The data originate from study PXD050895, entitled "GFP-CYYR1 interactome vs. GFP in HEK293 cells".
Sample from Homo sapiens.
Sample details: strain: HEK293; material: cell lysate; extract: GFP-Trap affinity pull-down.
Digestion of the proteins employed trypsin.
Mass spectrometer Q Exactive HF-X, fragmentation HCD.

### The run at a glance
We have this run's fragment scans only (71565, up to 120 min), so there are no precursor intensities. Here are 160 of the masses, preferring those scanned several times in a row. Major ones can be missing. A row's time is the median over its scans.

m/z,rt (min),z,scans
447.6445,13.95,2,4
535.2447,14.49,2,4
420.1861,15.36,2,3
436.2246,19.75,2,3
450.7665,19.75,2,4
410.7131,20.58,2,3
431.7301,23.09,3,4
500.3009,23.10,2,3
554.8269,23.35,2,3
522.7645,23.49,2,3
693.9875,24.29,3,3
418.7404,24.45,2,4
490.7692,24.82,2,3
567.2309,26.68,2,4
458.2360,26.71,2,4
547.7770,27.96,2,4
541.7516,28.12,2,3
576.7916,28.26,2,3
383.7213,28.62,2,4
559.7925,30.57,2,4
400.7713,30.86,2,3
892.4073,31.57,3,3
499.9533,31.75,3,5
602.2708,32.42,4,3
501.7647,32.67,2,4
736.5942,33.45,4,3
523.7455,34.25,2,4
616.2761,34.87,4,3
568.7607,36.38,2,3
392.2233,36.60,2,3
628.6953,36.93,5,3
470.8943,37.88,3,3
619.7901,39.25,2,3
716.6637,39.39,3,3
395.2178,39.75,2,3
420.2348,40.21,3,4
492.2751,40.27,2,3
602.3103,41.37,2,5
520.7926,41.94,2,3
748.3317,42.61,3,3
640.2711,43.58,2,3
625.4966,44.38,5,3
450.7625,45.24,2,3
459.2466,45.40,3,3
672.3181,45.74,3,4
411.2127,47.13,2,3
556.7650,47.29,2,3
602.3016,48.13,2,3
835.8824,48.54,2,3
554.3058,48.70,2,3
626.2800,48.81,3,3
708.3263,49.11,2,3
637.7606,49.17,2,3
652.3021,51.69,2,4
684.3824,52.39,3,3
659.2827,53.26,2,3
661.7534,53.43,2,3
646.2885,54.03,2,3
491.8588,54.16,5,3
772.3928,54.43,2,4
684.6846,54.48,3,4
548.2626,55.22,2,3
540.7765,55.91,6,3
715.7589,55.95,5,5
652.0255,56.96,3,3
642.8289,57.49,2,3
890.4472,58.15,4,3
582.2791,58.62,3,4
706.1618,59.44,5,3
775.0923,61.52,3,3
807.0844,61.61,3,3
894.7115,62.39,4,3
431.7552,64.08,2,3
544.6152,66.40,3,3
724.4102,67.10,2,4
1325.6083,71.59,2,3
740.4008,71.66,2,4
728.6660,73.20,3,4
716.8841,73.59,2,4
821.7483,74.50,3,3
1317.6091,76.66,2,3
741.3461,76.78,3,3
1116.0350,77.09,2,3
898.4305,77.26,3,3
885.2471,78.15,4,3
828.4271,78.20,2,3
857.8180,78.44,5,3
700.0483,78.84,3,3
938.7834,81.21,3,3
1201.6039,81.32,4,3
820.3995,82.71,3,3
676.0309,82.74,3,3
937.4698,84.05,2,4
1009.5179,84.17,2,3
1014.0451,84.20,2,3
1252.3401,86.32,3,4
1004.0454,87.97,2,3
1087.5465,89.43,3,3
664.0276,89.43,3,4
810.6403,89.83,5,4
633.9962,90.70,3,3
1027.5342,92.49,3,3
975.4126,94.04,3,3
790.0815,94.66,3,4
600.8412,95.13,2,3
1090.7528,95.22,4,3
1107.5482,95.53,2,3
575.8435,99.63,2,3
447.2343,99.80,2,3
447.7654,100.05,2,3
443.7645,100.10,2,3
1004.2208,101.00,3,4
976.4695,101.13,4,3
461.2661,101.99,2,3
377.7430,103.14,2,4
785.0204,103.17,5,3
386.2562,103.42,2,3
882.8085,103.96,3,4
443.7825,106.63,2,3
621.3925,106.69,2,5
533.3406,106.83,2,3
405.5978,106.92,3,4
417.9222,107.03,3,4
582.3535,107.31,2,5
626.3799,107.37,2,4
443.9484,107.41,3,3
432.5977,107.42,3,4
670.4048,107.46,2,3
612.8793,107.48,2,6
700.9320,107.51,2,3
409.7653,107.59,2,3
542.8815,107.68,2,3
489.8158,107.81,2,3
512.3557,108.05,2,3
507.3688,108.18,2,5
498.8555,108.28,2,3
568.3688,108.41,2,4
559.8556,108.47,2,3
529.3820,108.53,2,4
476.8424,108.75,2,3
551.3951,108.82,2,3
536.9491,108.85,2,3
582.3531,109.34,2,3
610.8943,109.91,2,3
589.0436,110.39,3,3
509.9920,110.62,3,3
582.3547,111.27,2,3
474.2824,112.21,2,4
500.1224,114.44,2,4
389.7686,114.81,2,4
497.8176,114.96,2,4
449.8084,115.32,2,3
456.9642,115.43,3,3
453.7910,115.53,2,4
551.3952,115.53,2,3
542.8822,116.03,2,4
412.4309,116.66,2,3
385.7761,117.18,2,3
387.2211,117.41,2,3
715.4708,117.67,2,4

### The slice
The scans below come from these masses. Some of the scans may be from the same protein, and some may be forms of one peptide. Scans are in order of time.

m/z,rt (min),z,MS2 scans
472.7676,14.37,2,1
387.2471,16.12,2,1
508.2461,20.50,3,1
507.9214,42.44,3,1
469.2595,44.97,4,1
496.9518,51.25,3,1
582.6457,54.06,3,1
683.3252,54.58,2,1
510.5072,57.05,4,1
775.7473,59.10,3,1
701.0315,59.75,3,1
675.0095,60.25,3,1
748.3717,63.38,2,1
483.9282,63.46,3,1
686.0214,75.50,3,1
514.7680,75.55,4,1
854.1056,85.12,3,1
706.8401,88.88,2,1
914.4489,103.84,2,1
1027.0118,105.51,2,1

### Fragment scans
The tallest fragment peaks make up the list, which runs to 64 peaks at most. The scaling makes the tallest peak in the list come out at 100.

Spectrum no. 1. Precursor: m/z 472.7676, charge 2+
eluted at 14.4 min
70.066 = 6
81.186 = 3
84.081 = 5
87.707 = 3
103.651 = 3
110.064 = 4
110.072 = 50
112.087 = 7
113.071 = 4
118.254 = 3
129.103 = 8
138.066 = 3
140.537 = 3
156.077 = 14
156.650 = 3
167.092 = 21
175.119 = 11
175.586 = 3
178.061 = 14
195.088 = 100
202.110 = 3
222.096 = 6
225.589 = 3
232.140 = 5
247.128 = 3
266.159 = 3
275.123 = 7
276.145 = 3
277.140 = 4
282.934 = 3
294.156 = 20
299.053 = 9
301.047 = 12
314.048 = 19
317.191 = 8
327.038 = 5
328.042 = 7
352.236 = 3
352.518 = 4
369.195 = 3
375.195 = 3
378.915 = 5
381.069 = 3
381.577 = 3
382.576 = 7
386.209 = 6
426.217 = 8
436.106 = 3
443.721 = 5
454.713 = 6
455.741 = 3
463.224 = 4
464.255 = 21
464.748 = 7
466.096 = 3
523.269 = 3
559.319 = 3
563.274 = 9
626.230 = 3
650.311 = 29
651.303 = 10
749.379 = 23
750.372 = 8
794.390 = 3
Peak identities: 175.119 [y1 +R], 232.140 [y2 +G], 386.209 [y4 +PG], 523.269 [y5 +H], 559.319 [b4], 369.195 [y4-17], 277.140 [b2-17], 464.255 [precursor-17(2+)], 70.066 [P immonium], 84.081 [K-17 immonium], 110.072 [H immonium], 112.087 [R-17 immonium]
Shortlist:
1. HRKHPGGR (95%)
Source protein: Large ribosomal subunit protein uL15 (RPL27A, P46776)
Another precursor seems to contribute: GHVSHGHGR [z=2] - 195.088 [b2], 294.156 [b3], 426.217 [y4], 563.274 [y5], 650.311 [y6], 749.379 [y7]

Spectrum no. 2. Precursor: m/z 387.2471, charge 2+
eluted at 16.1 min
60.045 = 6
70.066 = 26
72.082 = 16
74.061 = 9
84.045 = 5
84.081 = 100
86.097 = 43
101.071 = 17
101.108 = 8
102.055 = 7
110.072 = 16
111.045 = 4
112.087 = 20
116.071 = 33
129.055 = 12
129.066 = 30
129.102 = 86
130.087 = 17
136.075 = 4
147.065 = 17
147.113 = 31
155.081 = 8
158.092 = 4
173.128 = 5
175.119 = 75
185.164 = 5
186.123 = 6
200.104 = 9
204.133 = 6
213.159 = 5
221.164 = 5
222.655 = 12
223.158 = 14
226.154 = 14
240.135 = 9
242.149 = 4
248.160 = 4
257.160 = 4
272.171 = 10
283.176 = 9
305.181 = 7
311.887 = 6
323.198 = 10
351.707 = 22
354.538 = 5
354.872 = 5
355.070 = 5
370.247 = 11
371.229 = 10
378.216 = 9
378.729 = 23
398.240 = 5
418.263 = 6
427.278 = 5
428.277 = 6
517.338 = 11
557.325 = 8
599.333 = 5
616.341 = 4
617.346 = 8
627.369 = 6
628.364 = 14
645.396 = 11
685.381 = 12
Peak identities: 147.113 [y1 +K], 248.160 [y2 +T], 305.181 [y3 +G], 418.263 [y4 +L], 517.338 [y5 +V], 645.396 [y6 +Q], 323.198 [y6(2+)], 257.160 [b2 +KQ], 129.102 [y1-18], 130.087 [y1-17], 628.364 [y6-17], 240.135 [b2-17], 226.154 [b4-18(2+)], 101.108 [a1], 378.729 [precursor-17(2+)], 371.229 [VLGT internal], 398.240 [QVLG internal], 72.082 [V immonium], 74.061 [T immonium], 84.045 [Q-17 immonium], 84.081 [K-17 immonium], 86.097 [L/I immonium], 101.071 [Q immonium]
Shortlist:
1. KQVLGTK (99%)
Source protein: Ubiquitin-conjugating enzyme E2 R1 (CDC34, P49427)

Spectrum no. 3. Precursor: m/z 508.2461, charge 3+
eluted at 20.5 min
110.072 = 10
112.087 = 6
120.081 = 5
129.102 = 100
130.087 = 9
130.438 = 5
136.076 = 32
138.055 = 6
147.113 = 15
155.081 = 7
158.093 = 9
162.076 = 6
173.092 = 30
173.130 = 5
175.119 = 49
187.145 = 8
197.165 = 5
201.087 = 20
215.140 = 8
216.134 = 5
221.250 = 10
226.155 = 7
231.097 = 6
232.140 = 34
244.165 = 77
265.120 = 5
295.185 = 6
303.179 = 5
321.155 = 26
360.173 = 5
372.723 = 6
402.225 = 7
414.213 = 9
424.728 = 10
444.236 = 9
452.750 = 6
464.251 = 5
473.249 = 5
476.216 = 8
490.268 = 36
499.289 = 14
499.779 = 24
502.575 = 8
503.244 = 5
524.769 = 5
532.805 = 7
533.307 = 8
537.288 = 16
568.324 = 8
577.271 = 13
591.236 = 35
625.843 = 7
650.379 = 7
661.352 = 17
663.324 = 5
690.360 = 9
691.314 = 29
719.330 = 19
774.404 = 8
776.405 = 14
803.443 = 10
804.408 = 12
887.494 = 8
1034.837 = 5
Peak identities: 175.119 [y1 +R], 232.140 [y2 +G], 476.216 [y4 +ED], 591.236 [y5 +D], 719.330 [y6 +K], 360.173 [y6(2+)], 414.213 [b4], 577.271 [b5 +Y], 691.314 [b6 +N], 804.408 [b7 +L], 158.093 [y1-17], 663.324 [a6], 776.405 [a7], 502.575 [precursor-17(3+)], 112.087 [R-17 immonium], 136.076 [Y immonium]
Shortlist:
1. RAEGYNLKDEDGR (99%)
Source protein: Serine/threonine-protein phosphatase 2A 55 kDa regulatory subunit B delta isoform (PPP2R2D, Q66LE6)

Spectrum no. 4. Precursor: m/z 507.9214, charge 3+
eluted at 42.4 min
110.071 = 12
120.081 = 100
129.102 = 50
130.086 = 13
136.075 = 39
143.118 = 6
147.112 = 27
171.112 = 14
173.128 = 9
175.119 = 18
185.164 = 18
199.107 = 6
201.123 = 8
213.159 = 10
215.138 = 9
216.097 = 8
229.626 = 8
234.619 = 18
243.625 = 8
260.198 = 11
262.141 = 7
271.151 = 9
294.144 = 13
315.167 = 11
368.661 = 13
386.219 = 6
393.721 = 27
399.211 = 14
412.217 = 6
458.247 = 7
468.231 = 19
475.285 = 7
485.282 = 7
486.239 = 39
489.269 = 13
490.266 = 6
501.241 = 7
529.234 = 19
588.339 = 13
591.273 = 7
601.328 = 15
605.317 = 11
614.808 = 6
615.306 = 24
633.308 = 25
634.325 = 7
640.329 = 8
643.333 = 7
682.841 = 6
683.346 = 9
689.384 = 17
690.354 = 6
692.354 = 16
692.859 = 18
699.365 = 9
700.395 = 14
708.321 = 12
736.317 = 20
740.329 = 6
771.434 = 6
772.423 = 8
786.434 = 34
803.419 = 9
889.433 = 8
Peak identities: 147.112 [y1 +K], 262.141 [y2 +D], 489.269 [y4 +NL], 588.339 [y5 +V], 689.384 [y6 +T], 786.434 [y7 +P], 393.721 [y7(2+)], 889.433 [y8 +C], 271.151 [b2 +RN], 399.211 [b3 +Q], 486.239 [b4 +S], 243.625 [b4(2+)], 633.308 [b5 +F], 736.317 [b6 +C], 368.661 [b6(2+)], 129.102 [y1-18], 130.086 [y1-17], 468.231 [b4-18], 234.619 [b4-18(2+)], 615.306 [b5-18], 458.247 [a4], 605.317 [a5], 708.321 [a6], 171.112 [PT-28 internal], 173.128 [TV-28 internal], 199.107 [PT internal], 201.123 [TV internal], 216.097 [QS internal], 315.167 [TVN internal], 412.217 [PTVN internal], 640.329 [PTVNLD internal], 120.081 [F immonium]
Shortlist:
1. RNQSFCPTVNLDK (99%)
Source protein: Large ribosomal subunit protein uL15 (RPL27A, P46776)

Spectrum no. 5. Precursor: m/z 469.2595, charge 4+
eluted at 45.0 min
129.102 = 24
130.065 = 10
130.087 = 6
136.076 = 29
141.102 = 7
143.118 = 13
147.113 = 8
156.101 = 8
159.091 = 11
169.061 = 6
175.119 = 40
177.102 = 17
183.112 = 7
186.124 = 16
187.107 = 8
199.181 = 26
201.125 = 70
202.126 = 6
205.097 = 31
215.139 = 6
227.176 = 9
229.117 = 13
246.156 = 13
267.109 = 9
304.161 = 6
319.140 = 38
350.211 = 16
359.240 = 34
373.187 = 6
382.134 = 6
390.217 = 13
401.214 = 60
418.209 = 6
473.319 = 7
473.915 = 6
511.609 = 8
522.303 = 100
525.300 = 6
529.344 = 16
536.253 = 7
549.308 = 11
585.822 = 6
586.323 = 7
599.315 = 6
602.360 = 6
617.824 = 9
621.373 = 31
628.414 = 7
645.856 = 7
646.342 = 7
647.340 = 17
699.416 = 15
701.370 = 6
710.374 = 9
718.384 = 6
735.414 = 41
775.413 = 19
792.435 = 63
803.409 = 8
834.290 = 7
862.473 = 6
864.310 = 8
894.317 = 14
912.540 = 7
Peak identities: 147.113 [y1 +K], 473.319 [y4 +GIR], 602.360 [y5 +E], 699.416 [y6 +P], 350.211 [y6(2+)], 862.473 [y7 +Y], 645.856 [y10(2+) +HYK], 710.374 [y11(2+) +E], 473.915 [y11(3+)], 511.609 [y12(3+) +I], 549.308 [y13(3+) +L], 229.117 [b2 +DI], 701.370 [b11(2+)], 129.102 [y1-18], 130.087 [y1-17], 201.125 [a2], 136.076 [Y immonium]
Shortlist:
1. DILIEHYKYPEGIRK (99%)
Source protein: 5'-nucleotidase domain-containing protein 2 (NT5DC2, Q9H857)

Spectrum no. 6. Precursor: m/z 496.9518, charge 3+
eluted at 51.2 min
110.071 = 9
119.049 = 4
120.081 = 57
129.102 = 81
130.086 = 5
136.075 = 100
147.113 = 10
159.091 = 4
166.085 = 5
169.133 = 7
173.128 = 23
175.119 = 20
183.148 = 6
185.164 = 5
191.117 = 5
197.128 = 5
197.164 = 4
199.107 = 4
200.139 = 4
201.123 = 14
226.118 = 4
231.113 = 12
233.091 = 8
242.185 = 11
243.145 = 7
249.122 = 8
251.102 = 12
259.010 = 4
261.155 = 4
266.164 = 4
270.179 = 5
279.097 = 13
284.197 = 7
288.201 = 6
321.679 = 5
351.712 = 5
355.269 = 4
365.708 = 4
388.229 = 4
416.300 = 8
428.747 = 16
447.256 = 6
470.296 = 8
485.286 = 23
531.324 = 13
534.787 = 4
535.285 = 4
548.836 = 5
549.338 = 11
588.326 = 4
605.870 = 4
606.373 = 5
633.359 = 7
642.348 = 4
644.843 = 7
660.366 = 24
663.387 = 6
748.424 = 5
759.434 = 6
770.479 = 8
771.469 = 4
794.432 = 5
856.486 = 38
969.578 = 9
Peak identities: 147.113 [y1 +K], 633.359 [y5], 642.348 [b6], 321.679 [b6(2+)], 856.486 [b8 +TI], 428.747 [b8(2+)], 969.578 [b9 +L], 485.286 [b9(2+)], 129.102 [y1-18], 130.086 [y1-17], 242.185 [y2-18], 201.123 [a2]
Shortlist:
1. DLSRAVTILEMIK (75%)
2. none of these (25%)
Source protein: Enhancer of polycomb homolog 1 (EPC1, Q9H2F5), if the peptide is right

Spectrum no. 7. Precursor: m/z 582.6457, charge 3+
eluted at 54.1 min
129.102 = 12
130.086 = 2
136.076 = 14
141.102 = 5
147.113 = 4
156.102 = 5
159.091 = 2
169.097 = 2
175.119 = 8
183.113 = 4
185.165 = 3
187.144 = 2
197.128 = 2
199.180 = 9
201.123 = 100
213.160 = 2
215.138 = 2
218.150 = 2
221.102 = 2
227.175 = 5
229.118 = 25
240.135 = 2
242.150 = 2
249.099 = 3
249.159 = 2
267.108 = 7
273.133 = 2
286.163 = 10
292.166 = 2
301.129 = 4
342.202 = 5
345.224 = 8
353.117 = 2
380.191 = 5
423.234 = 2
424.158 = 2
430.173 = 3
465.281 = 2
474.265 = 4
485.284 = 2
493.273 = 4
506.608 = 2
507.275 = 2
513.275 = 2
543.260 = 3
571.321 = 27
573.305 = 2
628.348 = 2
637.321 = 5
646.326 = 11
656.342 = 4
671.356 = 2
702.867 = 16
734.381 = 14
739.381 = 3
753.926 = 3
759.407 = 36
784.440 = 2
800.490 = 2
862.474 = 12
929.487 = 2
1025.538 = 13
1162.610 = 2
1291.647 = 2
Relative to scan 5, the neutral mass is about 128.09 Da lighter. The peaks in common include scan 5's b2. Shifted by that mass, divided by the ion's charge: scan 5's y4 to 345.224 (y3 here), y5 to 474.265 (y4 here), y6 to 571.321 (y5 here), y6(2+) to 286.163 (y5(2+) here), y7 to 734.381 (y6 here).
Peak identities: 175.119 [y1 +R], 345.224 [y3 +GI], 474.265 [y4 +E], 571.321 [y5 +P], 286.163 [y5(2+)], 734.381 [y6 +Y], 862.474 [y7 +K], 1025.538 [y8 +Y], 513.275 [y8(2+)], 1162.610 [y9 +H], 1291.647 [y10 +E], 646.326 [y10(2+)], 702.867 [y11(2+) +I], 759.407 [y12(2+) +L], 506.608 [y12(3+)], 229.118 [b2 +DI], 342.202 [b3 +L], 423.234 [y7-17(2+)], 637.321 [y10-18(2+)], 201.123 [a2], 199.180 [IL-28 internal], 227.175 [IL internal], 249.099 [EH-18 internal], 267.108 [EH internal], 273.133 [HY-28 internal], 292.166 [YK internal], 301.129 [HY internal], 380.191 [IEH internal], 430.173 [EHY internal], 493.273 [LIEH internal], 136.076 [Y immonium]
Shortlist:
1. DILIEHYKYPEGIR (99%)
Source protein: 5'-nucleotidase domain-containing protein 2 (NT5DC2, Q9H857)

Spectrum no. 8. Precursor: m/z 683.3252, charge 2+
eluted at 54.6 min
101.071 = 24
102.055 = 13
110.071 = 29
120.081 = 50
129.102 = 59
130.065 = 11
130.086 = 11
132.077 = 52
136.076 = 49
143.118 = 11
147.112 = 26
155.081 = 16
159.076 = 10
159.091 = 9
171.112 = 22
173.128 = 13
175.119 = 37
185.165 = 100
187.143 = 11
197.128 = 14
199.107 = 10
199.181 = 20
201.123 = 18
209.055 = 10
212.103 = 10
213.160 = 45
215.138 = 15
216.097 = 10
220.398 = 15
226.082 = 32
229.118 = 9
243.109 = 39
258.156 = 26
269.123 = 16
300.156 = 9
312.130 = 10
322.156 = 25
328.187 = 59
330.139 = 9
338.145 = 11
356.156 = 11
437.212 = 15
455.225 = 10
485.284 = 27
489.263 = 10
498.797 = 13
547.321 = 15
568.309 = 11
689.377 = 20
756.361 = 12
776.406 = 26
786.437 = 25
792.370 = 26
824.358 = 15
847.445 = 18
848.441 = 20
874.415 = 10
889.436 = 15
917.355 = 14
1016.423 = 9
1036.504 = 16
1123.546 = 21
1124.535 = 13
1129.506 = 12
Relative to scan 4, this peptide measures about 156.11 Da lighter. The peaks in common include scan 4's y1, y4, y6, y7 and y8. Moved by the same mass: scan 4's b3 to 243.109 (b2 here), b4 to 330.139 (b3 here).
Peak identities: 147.112 [y1 +K], 489.263 [y4 +NLD], 689.377 [y6 +TV], 786.437 [y7 +P], 889.436 [y8 +C], 1036.504 [y9 +F], 1123.546 [y10 +S], 243.109 [b2 +NQ], 330.139 [b3 +S], 129.102 [y1-18], 130.086 [y1-17], 226.082 [b2-17], 312.130 [b3-18], 101.071 [Q immonium], 120.081 [F immonium]
Shortlist:
1. NQSFCPTVNLDK (99%)
Source protein: Large ribosomal subunit protein uL15 (RPL27A, P46776)

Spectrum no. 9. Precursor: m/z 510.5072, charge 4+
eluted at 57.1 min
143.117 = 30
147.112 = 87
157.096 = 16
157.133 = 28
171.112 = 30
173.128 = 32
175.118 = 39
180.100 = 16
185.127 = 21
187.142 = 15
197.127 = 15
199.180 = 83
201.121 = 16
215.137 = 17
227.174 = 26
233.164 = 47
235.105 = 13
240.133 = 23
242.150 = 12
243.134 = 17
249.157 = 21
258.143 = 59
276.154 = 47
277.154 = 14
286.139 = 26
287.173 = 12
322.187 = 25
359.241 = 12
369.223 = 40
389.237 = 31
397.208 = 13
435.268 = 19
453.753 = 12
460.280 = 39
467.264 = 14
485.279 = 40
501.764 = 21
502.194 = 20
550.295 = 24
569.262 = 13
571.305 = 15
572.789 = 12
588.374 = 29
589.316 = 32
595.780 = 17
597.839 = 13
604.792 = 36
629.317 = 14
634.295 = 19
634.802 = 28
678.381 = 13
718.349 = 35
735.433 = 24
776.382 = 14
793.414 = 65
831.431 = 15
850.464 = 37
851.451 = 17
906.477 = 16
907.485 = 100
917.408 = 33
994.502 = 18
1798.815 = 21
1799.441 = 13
Peak identities: 147.112 [y1 +K], 276.154 [y2 +E], 389.237 [y3 +I], 460.280 [y4 +A], 589.316 [y5 +E], 718.349 [y6 +E], 831.431 [y7 +I], 994.502 [y8 +Y], 917.408 [b8], 604.792 [b10(2+) +KY], 258.143 [y2-18], 571.305 [y5-18], 569.262 [b5-64], 595.780 [b10-18(2+)]
Shortlist:
1. AM(ox)REENGLKYIEEAIEK (99%)
Source protein: Glutamine synthetase (GLUL, P15104)
Another precursor seems to contribute: IGDFGLATVK [z=2] - 171.112 [b2], 286.139 [b3], 735.433 [y7], 850.464 [y8], 907.485 [y9]

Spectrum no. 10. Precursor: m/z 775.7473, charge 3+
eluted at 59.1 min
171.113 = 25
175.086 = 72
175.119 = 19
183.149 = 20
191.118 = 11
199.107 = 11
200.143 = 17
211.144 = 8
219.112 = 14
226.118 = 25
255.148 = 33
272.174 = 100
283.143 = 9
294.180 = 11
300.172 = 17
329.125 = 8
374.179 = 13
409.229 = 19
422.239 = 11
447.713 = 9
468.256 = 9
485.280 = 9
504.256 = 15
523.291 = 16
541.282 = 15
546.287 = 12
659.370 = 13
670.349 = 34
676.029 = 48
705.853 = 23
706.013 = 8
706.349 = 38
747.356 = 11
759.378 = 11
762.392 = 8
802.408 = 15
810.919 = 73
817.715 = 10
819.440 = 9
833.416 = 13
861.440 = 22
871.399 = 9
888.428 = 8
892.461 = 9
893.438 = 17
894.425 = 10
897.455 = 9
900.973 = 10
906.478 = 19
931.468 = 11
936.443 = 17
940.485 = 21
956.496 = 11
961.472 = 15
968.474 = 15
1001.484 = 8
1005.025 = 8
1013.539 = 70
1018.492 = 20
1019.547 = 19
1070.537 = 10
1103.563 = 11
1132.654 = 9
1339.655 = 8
Peak identities: 906.478 [y8], 1132.654 [y10 +LL], 900.973 [y16(2+)], 1013.539 [y18(2+) +PQ], 676.029 [y18(3+)], 300.172 [b2 +WL], 861.440 [b15(2+)], 892.461 [y16-17(2+)], 956.496 [y17-17(2+)], 1005.025 [y18-17(2+)], 272.174 [a2]
Shortlist:
1. WLPQQNAAHFLLSTNDKTIK (90%)
Source protein: Serine/threonine-protein phosphatase 2A 55 kDa regulatory subunit B delta isoform (PPP2R2D, Q66LE6)

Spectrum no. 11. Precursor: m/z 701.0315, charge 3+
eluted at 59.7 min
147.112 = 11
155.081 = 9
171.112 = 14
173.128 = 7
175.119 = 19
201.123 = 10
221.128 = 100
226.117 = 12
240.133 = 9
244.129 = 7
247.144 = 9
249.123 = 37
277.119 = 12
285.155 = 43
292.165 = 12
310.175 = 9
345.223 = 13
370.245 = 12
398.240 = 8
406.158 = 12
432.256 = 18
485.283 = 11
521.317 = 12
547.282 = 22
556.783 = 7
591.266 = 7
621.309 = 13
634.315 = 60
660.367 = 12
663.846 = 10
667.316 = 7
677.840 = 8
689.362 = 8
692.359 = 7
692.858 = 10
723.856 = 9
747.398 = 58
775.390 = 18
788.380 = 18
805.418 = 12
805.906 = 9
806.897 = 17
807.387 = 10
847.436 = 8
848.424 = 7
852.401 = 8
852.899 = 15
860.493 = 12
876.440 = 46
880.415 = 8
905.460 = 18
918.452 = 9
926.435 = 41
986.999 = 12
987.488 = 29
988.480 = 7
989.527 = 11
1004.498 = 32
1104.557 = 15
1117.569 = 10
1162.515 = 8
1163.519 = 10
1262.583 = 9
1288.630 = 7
Peak identities: 175.119 [y1 +R], 432.256 [y4 +VAS], 547.282 [y5 +D], 634.315 [y6 +S], 747.398 [y7 +L], 860.493 [y8 +I], 989.527 [y9 +E], 1104.557 [y10 +D], 805.418 [y14(2+)], 905.460 [y16(2+) +SI], 986.999 [y17(2+) +Y], 292.165 [b2 +KY], 556.783 [b9(2+)], 621.309 [b10(2+) +E], 677.840 [b11(2+) +I], 852.401 [b7-17], 876.440 [b15-17(2+)]
Shortlist:
1. KYSIFTEKDEILSDVASR (99%)
Source protein: Cysteine protease ATG4B (ATG4B, Q9Y4P1)

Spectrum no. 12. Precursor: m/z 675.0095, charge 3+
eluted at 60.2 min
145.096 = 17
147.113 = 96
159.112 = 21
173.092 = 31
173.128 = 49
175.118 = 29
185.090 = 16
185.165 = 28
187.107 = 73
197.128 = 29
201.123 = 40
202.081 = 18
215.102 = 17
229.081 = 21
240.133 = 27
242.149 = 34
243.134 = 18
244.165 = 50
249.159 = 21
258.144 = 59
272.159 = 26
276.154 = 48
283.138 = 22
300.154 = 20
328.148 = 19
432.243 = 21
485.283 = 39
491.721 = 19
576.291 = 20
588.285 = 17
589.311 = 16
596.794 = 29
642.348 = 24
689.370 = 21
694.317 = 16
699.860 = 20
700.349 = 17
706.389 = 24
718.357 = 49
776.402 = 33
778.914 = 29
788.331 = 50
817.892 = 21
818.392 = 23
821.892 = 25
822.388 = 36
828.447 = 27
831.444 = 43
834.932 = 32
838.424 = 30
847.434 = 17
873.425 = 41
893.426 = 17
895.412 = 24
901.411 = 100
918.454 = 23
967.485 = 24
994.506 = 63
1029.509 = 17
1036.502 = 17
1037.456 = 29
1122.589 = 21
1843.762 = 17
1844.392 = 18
Against scan 9, the neutral mass is about 15.99 Da lighter. The peaks in common include that scan's y1, y2, y5, y6, y7 and y8. Moved by the same mass, divided by the ion's charge: scan 9's b8 to 901.411, b10(2+) to 596.794.
Peak identities: 147.113 [y1 +K], 276.154 [y2 +E], 589.311 [y5 +EAI], 718.357 [y6 +E], 831.444 [y7 +I], 994.506 [y8 +Y], 1122.589 [y9 +K], 788.331 [b7], 901.411 [b8 +L], 1029.509 [b9 +K], 596.794 [b10(2+) +Y], 817.892 [b14(2+)], 258.144 [y2-18], 700.349 [y6-18], 967.485 [y16-18(2+)], 588.285 [b10-17(2+)], 873.425 [a8], 818.392 [b14(2+) isotope]
Shortlist:
1. AMREENGLKYIEEAIEK (99%)
Source protein: Glutamine synthetase (GLUL, P15104)

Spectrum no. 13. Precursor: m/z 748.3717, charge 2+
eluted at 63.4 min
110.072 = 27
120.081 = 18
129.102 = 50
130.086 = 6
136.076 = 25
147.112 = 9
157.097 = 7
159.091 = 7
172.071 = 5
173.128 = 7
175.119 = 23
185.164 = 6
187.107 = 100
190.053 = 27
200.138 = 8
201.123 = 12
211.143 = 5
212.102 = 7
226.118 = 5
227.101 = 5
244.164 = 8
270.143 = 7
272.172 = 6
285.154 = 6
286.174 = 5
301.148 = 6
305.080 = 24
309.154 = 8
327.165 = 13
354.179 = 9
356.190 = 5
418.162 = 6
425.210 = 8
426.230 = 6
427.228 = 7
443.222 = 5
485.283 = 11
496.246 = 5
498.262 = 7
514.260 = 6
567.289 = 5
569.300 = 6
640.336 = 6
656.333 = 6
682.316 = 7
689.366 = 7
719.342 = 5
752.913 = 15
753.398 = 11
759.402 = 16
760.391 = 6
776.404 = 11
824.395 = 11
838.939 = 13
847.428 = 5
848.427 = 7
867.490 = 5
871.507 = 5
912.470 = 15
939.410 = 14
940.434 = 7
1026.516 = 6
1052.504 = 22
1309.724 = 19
Peak identities: 175.119 [y1 +R], 682.316 [y6], 824.395 [y8 +AA], 939.410 [y9 +D], 1052.504 [y10 +I], 157.097 [b2 +GV], 567.289 [y11-18(2+)], 226.118 [b3-18], 327.165 [b4-18], 426.230 [b5-18], 129.102 [a2], 120.081 [F immonium]
Shortlist:
1. GVSTVIDAASGTFDR (90%)
Source protein: BCAS3 microtubule associated cell migration factor (BCAS3, Q9H6U6)

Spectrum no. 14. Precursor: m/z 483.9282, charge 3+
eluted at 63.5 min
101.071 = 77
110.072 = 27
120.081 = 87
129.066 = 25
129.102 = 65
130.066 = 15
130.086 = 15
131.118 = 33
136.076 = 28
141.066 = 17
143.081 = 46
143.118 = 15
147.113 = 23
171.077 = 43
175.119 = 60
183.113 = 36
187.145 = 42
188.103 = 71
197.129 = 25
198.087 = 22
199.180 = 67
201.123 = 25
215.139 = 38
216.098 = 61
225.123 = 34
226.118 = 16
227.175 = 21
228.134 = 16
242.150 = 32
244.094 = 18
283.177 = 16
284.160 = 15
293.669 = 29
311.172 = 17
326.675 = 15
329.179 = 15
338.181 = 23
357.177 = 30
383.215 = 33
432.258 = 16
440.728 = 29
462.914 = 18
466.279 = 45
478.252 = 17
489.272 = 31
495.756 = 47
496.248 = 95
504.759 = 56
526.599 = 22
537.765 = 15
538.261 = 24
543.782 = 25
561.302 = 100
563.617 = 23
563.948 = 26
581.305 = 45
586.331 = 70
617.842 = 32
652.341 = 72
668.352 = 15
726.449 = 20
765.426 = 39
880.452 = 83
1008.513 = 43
Peak identities: 175.119 [y1 +R], 338.181 [y2 +Y], 466.279 [y3 +K], 581.305 [y4 +D], 652.341 [y5 +A], 326.675 [y5(2+)], 765.426 [y6 +L], 383.215 [y6(2+)], 880.452 [y7 +D], 440.728 [y7(2+)], 1008.513 [y8 +Q], 504.759 [y8(2+)], 561.302 [y9(2+) +L], 617.842 [y10(2+) +L], 216.098 [b2 +NT], 329.179 [b3 +L], 495.756 [y8-18(2+)], 496.248 [y8-17(2+)], 198.087 [b2-18], 311.172 [b3-18], 188.103 [a2], 478.252 [precursor-17(3+)], 187.145 [TL-28 internal], 197.129 [TL-18 internal], 199.180 [LL-28 internal], 215.139 [TL internal], 227.175 [LL internal], 242.150 [LQ internal], 244.094 [QD internal], 357.177 [LQD internal], 101.071 [Q immonium], 136.076 [Y immonium]
Shortlist:
1. NTLLQDLADKYR (99%)
Source protein: E3 ubiquitin-protein ligase RNF135 (RNF135, Q8IUD6)

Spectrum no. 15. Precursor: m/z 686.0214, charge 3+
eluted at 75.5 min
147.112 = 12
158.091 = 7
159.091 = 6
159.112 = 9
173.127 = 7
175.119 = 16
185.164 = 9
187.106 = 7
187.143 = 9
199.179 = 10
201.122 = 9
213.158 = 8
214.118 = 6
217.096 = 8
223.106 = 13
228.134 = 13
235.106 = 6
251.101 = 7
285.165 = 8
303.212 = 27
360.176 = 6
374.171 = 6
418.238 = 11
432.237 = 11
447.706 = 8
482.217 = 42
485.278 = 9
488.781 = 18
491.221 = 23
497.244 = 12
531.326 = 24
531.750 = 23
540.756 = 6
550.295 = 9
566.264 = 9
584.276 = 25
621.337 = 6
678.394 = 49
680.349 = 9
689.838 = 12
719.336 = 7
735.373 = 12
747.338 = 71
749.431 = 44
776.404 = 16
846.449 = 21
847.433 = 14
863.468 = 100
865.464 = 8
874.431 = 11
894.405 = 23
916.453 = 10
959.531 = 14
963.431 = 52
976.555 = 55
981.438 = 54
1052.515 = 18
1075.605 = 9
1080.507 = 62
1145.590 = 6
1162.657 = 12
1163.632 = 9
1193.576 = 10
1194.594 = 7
Peak identities: 147.112 [y1 +K], 303.212 [y2 +R], 418.238 [y3 +D], 531.326 [y4 +I], 678.394 [y5 +F], 749.431 [y6 +A], 863.468 [y7 +N], 432.237 [y7(2+)], 976.555 [y8 +L], 488.781 [y8(2+)], 1075.605 [y9 +V], 1162.657 [y10 +S], 285.165 [b2 +RQ], 497.244 [b4 +PD], 584.276 [b5 +S], 747.338 [b6 +Y], 374.171 [b6(2+)], 894.405 [b7 +F], 447.706 [b7(2+)], 981.438 [b8 +S], 491.221 [b8(2+)], 1080.507 [b9 +V], 540.756 [b9(2+)], 1193.576 [b10 +L], 689.838 [b12(2+) +NA], 846.449 [y7-17], 959.531 [y8-17], 566.264 [b5-18], 963.431 [b8-18], 482.217 [b8-18(2+)], 531.750 [b9-18(2+)], 1052.515 [a9], 680.349 [precursor-17(3+)], 159.112 [SV-28 internal], 185.164 [VL-28 internal], 187.106 [SV internal], 213.158 [VL internal], 217.096 [FS-18 internal], 223.106 [SY-28 internal], 228.134 [LN internal], 235.106 [FS internal], 251.101 [SY internal]
Shortlist:
1. RQPDSYFSVLNAFIDRK (99%)
Source protein: Cysteine protease ATG4B (ATG4B, Q9Y4P1)

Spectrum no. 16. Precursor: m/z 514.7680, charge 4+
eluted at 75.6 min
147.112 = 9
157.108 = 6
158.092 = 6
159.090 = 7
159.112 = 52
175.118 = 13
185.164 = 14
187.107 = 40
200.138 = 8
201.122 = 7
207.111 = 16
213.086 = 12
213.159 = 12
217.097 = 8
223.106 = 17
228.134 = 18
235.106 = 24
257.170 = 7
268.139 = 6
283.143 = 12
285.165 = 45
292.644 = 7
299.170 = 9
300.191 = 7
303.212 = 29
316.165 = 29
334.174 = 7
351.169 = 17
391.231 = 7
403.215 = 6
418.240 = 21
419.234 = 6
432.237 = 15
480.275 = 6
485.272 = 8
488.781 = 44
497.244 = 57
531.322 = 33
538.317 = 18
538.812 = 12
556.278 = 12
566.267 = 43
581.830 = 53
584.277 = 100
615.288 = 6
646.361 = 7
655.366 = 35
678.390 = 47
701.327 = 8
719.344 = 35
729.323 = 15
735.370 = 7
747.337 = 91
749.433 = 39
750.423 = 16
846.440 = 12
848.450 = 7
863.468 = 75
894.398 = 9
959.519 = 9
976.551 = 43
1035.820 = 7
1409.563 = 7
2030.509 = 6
Same neutral mass as scan 15, at another charge and at about the same time. The peaks in common include that scan's y3, y4, y5, y6, y7, y7(2+), y8 and y8(2+).
Peak identities: 147.112 [y1 +K], 303.212 [y2 +R], 418.240 [y3 +D], 531.322 [y4 +I], 678.390 [y5 +F], 749.433 [y6 +A], 863.468 [y7 +N], 432.237 [y7(2+)], 976.551 [y8 +L], 488.781 [y8(2+)], 538.317 [y9(2+) +V], 581.830 [y10(2+) +S], 655.366 [y11(2+) +F], 285.165 [b2 +RQ], 497.244 [b4 +PD], 584.277 [b5 +S], 292.644 [b5(2+)], 747.337 [b6 +Y], 894.398 [b7 +F], 846.440 [y7-17], 959.519 [y8-17], 646.361 [y11-18(2+)], 268.139 [b2-17], 566.267 [b5-18], 729.323 [b6-18], 257.170 [a2], 556.278 [a5], 719.344 [a6], 159.112 [SV-28 internal], 185.164 [VL-28 internal], 187.107 [SV internal], 200.138 [LN-28 internal], 207.111 [FS-28 internal], 213.086 [PD internal], 213.159 [VL internal], 217.097 [FS-18 internal], 228.134 [LN internal], 235.106 [FS internal], 299.170 [LNA internal], 300.191 [SVL internal], 316.165 [FSV-18 internal], 334.174 [FSV internal]
Shortlist:
1. RQPDSYFSVLNAFIDRK (99%)
Source protein: Cysteine protease ATG4B (ATG4B, Q9Y4P1)

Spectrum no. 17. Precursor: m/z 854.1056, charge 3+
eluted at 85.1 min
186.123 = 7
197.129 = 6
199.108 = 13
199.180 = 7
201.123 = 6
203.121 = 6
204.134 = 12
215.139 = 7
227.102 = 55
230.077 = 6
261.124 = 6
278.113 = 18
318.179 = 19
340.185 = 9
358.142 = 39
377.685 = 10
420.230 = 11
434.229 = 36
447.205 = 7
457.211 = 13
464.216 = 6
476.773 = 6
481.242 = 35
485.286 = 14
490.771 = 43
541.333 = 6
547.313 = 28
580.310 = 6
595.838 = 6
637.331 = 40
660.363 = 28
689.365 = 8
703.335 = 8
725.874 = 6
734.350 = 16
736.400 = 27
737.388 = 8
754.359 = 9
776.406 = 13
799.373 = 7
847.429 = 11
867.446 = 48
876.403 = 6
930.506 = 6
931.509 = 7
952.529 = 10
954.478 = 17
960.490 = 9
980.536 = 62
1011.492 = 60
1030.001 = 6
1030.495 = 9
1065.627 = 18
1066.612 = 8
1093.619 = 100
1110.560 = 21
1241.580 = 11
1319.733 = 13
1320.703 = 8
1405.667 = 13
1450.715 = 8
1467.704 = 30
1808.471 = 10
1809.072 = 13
Peak identities: 204.134 [y2 +GK], 318.179 [y3 +N], 481.242 [y4 +Y], 580.310 [y5 +V], 637.331 [y6 +G], 736.400 [y7 +V], 954.478 [y9 +SM], 1011.492 [y10 +G], 1110.560 [y11 +V], 1241.580 [y12 +M], 1467.704 [y14 +PE], 734.350 [y14(2+)], 754.359 [b6], 377.685 [b6(2+)], 867.446 [b7 +I], 434.229 [b7(2+)], 980.536 [b8 +I], 490.771 [b8(2+)], 1093.619 [b9 +L], 547.313 [b9(2+)], 595.838 [b10(2+) +P], 1319.733 [b11 +E], 660.363 [b11(2+)], 725.874 [b12(2+) +M], 847.429 [b15(2+) +VGS], 186.123 [y2-18], 464.216 [y4-17], 960.490 [y18-18(2+)], 1065.627 [a9], 199.108 [PE-28 internal], 227.102 [PE internal], 278.113 [YN internal], 340.185 [LPE internal], 358.142 [PEM internal], 457.211 [PEMV internal]
Shortlist:
1. THLRDMIILPEMVGSMVGVYNGK (98%)
Source protein: Small ribosomal subunit protein uS19 (RPS15, P62841)

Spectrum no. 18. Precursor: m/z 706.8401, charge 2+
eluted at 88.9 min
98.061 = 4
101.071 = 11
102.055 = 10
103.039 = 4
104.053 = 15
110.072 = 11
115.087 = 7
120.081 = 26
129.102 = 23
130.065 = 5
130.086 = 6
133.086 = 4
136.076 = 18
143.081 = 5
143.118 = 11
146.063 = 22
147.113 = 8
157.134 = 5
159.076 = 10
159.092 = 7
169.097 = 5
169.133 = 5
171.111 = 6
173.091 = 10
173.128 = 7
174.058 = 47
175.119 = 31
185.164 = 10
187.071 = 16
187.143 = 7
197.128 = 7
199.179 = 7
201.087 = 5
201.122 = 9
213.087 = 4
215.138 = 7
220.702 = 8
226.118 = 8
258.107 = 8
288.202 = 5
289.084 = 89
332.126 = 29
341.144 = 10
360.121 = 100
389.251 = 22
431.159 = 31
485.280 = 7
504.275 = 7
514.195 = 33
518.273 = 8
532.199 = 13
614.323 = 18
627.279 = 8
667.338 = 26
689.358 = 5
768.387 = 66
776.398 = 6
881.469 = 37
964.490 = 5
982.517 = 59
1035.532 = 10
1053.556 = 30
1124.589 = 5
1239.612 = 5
Peak identities: 175.119 [y1 +R], 288.202 [y2 +L], 389.251 [y3 +T], 504.275 [y4 +D], 667.338 [y5 +Y], 768.387 [y6 +T], 881.469 [y7 +L], 982.517 [y8 +T], 1053.556 [y9 +A], 1124.589 [y10 +A], 1239.612 [y11 +D], 174.058 [b1 +(ac)-M], 289.084 [b2 +D], 360.121 [b3 +A], 431.159 [b4 +A], 532.199 [b5 +T], 1035.532 [y9-18], 518.273 [y9-18(2+)], 514.195 [b5-18], 627.279 [b6-18], 146.063 [a1], 332.126 [a3], 115.087 [AA-28 internal], 143.081 [AA internal], 159.076 [DA-28 internal], 173.091 [AT internal], 187.071 [DA internal], 187.143 [TL-28 internal], 197.128 [TL-18 internal], 215.138 [TL internal], 258.107 [DAA internal], 104.053 [M immonium], 136.076 [Y immonium]
Shortlist:
1. (ac)-MDAATLTYDTLR (99%)
Source protein: Cysteine protease ATG4B (ATG4B, Q9Y4P1)

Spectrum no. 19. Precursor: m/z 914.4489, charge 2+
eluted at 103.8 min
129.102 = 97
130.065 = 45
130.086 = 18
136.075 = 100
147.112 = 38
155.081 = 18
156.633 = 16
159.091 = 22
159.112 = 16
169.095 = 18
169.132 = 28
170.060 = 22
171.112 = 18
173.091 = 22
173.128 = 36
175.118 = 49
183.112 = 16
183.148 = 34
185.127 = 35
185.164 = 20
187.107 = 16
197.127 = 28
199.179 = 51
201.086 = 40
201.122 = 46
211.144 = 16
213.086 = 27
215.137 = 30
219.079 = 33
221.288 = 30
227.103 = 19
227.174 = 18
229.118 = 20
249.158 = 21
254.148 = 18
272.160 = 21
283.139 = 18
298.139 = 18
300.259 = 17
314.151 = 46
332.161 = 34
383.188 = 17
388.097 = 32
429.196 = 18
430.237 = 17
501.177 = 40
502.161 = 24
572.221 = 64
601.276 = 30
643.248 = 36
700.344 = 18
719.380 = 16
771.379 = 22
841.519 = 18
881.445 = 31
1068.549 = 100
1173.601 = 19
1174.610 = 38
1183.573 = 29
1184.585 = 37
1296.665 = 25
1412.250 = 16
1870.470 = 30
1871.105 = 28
Peak identities: 147.112 [y1 +K], 601.276 [y5], 700.344 [y6 +V], 771.379 [y7 +A], 1068.549 [y10 +PSI], 1183.573 [y11 +D], 1296.665 [y12 +L], 219.079 [b2 +MS], 332.161 [b3 +I], 129.102 [y1-18], 130.086 [y1-17], 314.151 [b3-18], 254.148 [SIA-18 internal], 272.160 [SIA internal], 429.196 [AELD internal], 1184.585 [y11 isotope]
Shortlist:
1. MSIAELDPSIAVGFFCK (90%)
Source protein: Cysteine protease ATG4B (ATG4B, Q9Y4P1)

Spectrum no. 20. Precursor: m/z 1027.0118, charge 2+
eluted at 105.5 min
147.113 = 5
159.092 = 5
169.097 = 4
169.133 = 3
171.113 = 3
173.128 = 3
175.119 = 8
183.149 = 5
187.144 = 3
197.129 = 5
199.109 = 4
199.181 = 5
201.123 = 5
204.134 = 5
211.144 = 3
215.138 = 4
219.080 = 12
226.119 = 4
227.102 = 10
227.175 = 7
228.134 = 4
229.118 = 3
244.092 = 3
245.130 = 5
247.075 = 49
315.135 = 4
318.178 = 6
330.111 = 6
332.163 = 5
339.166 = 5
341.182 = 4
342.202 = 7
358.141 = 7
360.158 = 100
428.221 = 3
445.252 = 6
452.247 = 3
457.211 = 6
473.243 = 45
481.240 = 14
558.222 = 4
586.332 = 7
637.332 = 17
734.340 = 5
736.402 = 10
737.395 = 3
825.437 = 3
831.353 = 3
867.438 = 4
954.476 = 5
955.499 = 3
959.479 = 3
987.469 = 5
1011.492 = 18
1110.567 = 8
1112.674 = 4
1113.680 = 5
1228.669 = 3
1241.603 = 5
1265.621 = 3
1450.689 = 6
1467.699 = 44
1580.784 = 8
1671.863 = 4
Compared with scan 17, the neutral mass is about 507.29 Da lighter. The peaks in common include that scan's y4, y6, y7, y9, y10, y11, y12 and y14. Moved by the same mass: that scan's b6 to 247.075 (b2 here), b7 to 360.158 (b3 here), b8 to 473.243 (b4 here), b9 to 586.332 (b5 here).
Peak identities: 147.113 [y1 +K], 204.134 [y2 +G], 318.178 [y3 +N], 481.240 [y4 +Y], 637.332 [y6 +GV], 736.402 [y7 +V], 867.438 [y8 +M], 954.476 [y9 +S], 1011.492 [y10 +G], 1110.567 [y11 +V], 1241.603 [y12 +M], 1467.699 [y14 +PE], 1580.784 [y15 +L], 247.075 [b2 +DM], 360.158 [b3 +I], 473.243 [b4 +I], 586.332 [b5 +L], 1450.689 [y14-17], 219.080 [a2], 332.163 [a3], 445.252 [a4], 183.149 [LP-28 internal], 199.109 [PE-28 internal], 199.181 [II-28 internal], 211.144 [LP internal], 227.102 [PE internal], 227.175 [II internal], 245.130 [MI internal], 358.141 [PEM internal], 457.211 [PEMV internal]
Shortlist:
1. DMIILPEMVGSMVGVYNGK (99%)
Source protein: Small ribosomal subunit protein uS19 (RPS15, P62841)

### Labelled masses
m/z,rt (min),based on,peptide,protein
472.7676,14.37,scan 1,HRKHPGGR,RPL27A
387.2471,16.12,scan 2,KQVLGTK,CDC34
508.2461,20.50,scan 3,RAEGYNLKDEDGR,PPP2R2D
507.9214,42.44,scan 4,RNQSFCPTVNLDK,RPL27A
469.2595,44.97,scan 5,DILIEHYKYPEGIRK,NT5DC2
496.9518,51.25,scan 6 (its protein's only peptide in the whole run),DLSRAVTILEMIK (uncertain),"EPC1, if the peptide is right (rests on one peptide)"
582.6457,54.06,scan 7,DILIEHYKYPEGIR,NT5DC2
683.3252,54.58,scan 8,NQSFCPTVNLDK,RPL27A
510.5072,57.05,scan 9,AM(ox)REENGLKYIEEAIEK,GLUL
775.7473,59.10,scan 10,WLPQQNAAHFLLSTNDKTIK,PPP2R2D
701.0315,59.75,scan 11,KYSIFTEKDEILSDVASR,ATG4B
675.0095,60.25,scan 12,AMREENGLKYIEEAIEK,GLUL
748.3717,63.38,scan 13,GVSTVIDAASGTFDR,BCAS3
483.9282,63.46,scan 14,NTLLQDLADKYR,RNF135
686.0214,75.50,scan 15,RQPDSYFSVLNAFIDRK,ATG4B
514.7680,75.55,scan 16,RQPDSYFSVLNAFIDRK,ATG4B
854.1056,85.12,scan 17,THLRDMIILPEMVGSMVGVYNGK,RPS15
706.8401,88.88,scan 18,(ac)-MDAATLTYDTLR,ATG4B
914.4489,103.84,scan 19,MSIAELDPSIAVGFFCK,ATG4B
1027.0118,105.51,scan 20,DMIILPEMVGSMVGVYNGK,RPS15

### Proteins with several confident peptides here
- Scans 1, 4 and 8: 3 peptides of Large ribosomal subunit protein uL15 (RPL27A, P46776). These scans cover residues 25-32 and 65-77 of its 148 residues.
- Scans 3 and 10: 2 peptides of Serine/threonine-protein phosphatase 2A 55 kDa regulatory subunit B delta isoform (PPP2R2D, Q66LE6). These scans cover residues 107-126 and 136-148 of its 453 residues.
- Scans 5 and 7: 2 peptides of 5'-nucleotidase domain-containing protein 2 (NT5DC2, Q9H857). These scans cover residues 95-109 of its 520 residues.
- Scans 11, 15, 16, 18 and 19: 4 peptides of Cysteine protease ATG4B (ATG4B, Q9Y4P1). These scans cover residues 1-12, 32-49, 103-119 and 308-324 of its 393 residues.
- Scans 17 and 20: 2 peptides of Small ribosomal subunit protein uS19 (RPS15, P62841). These scans cover residues 78-100 of its 145 residues.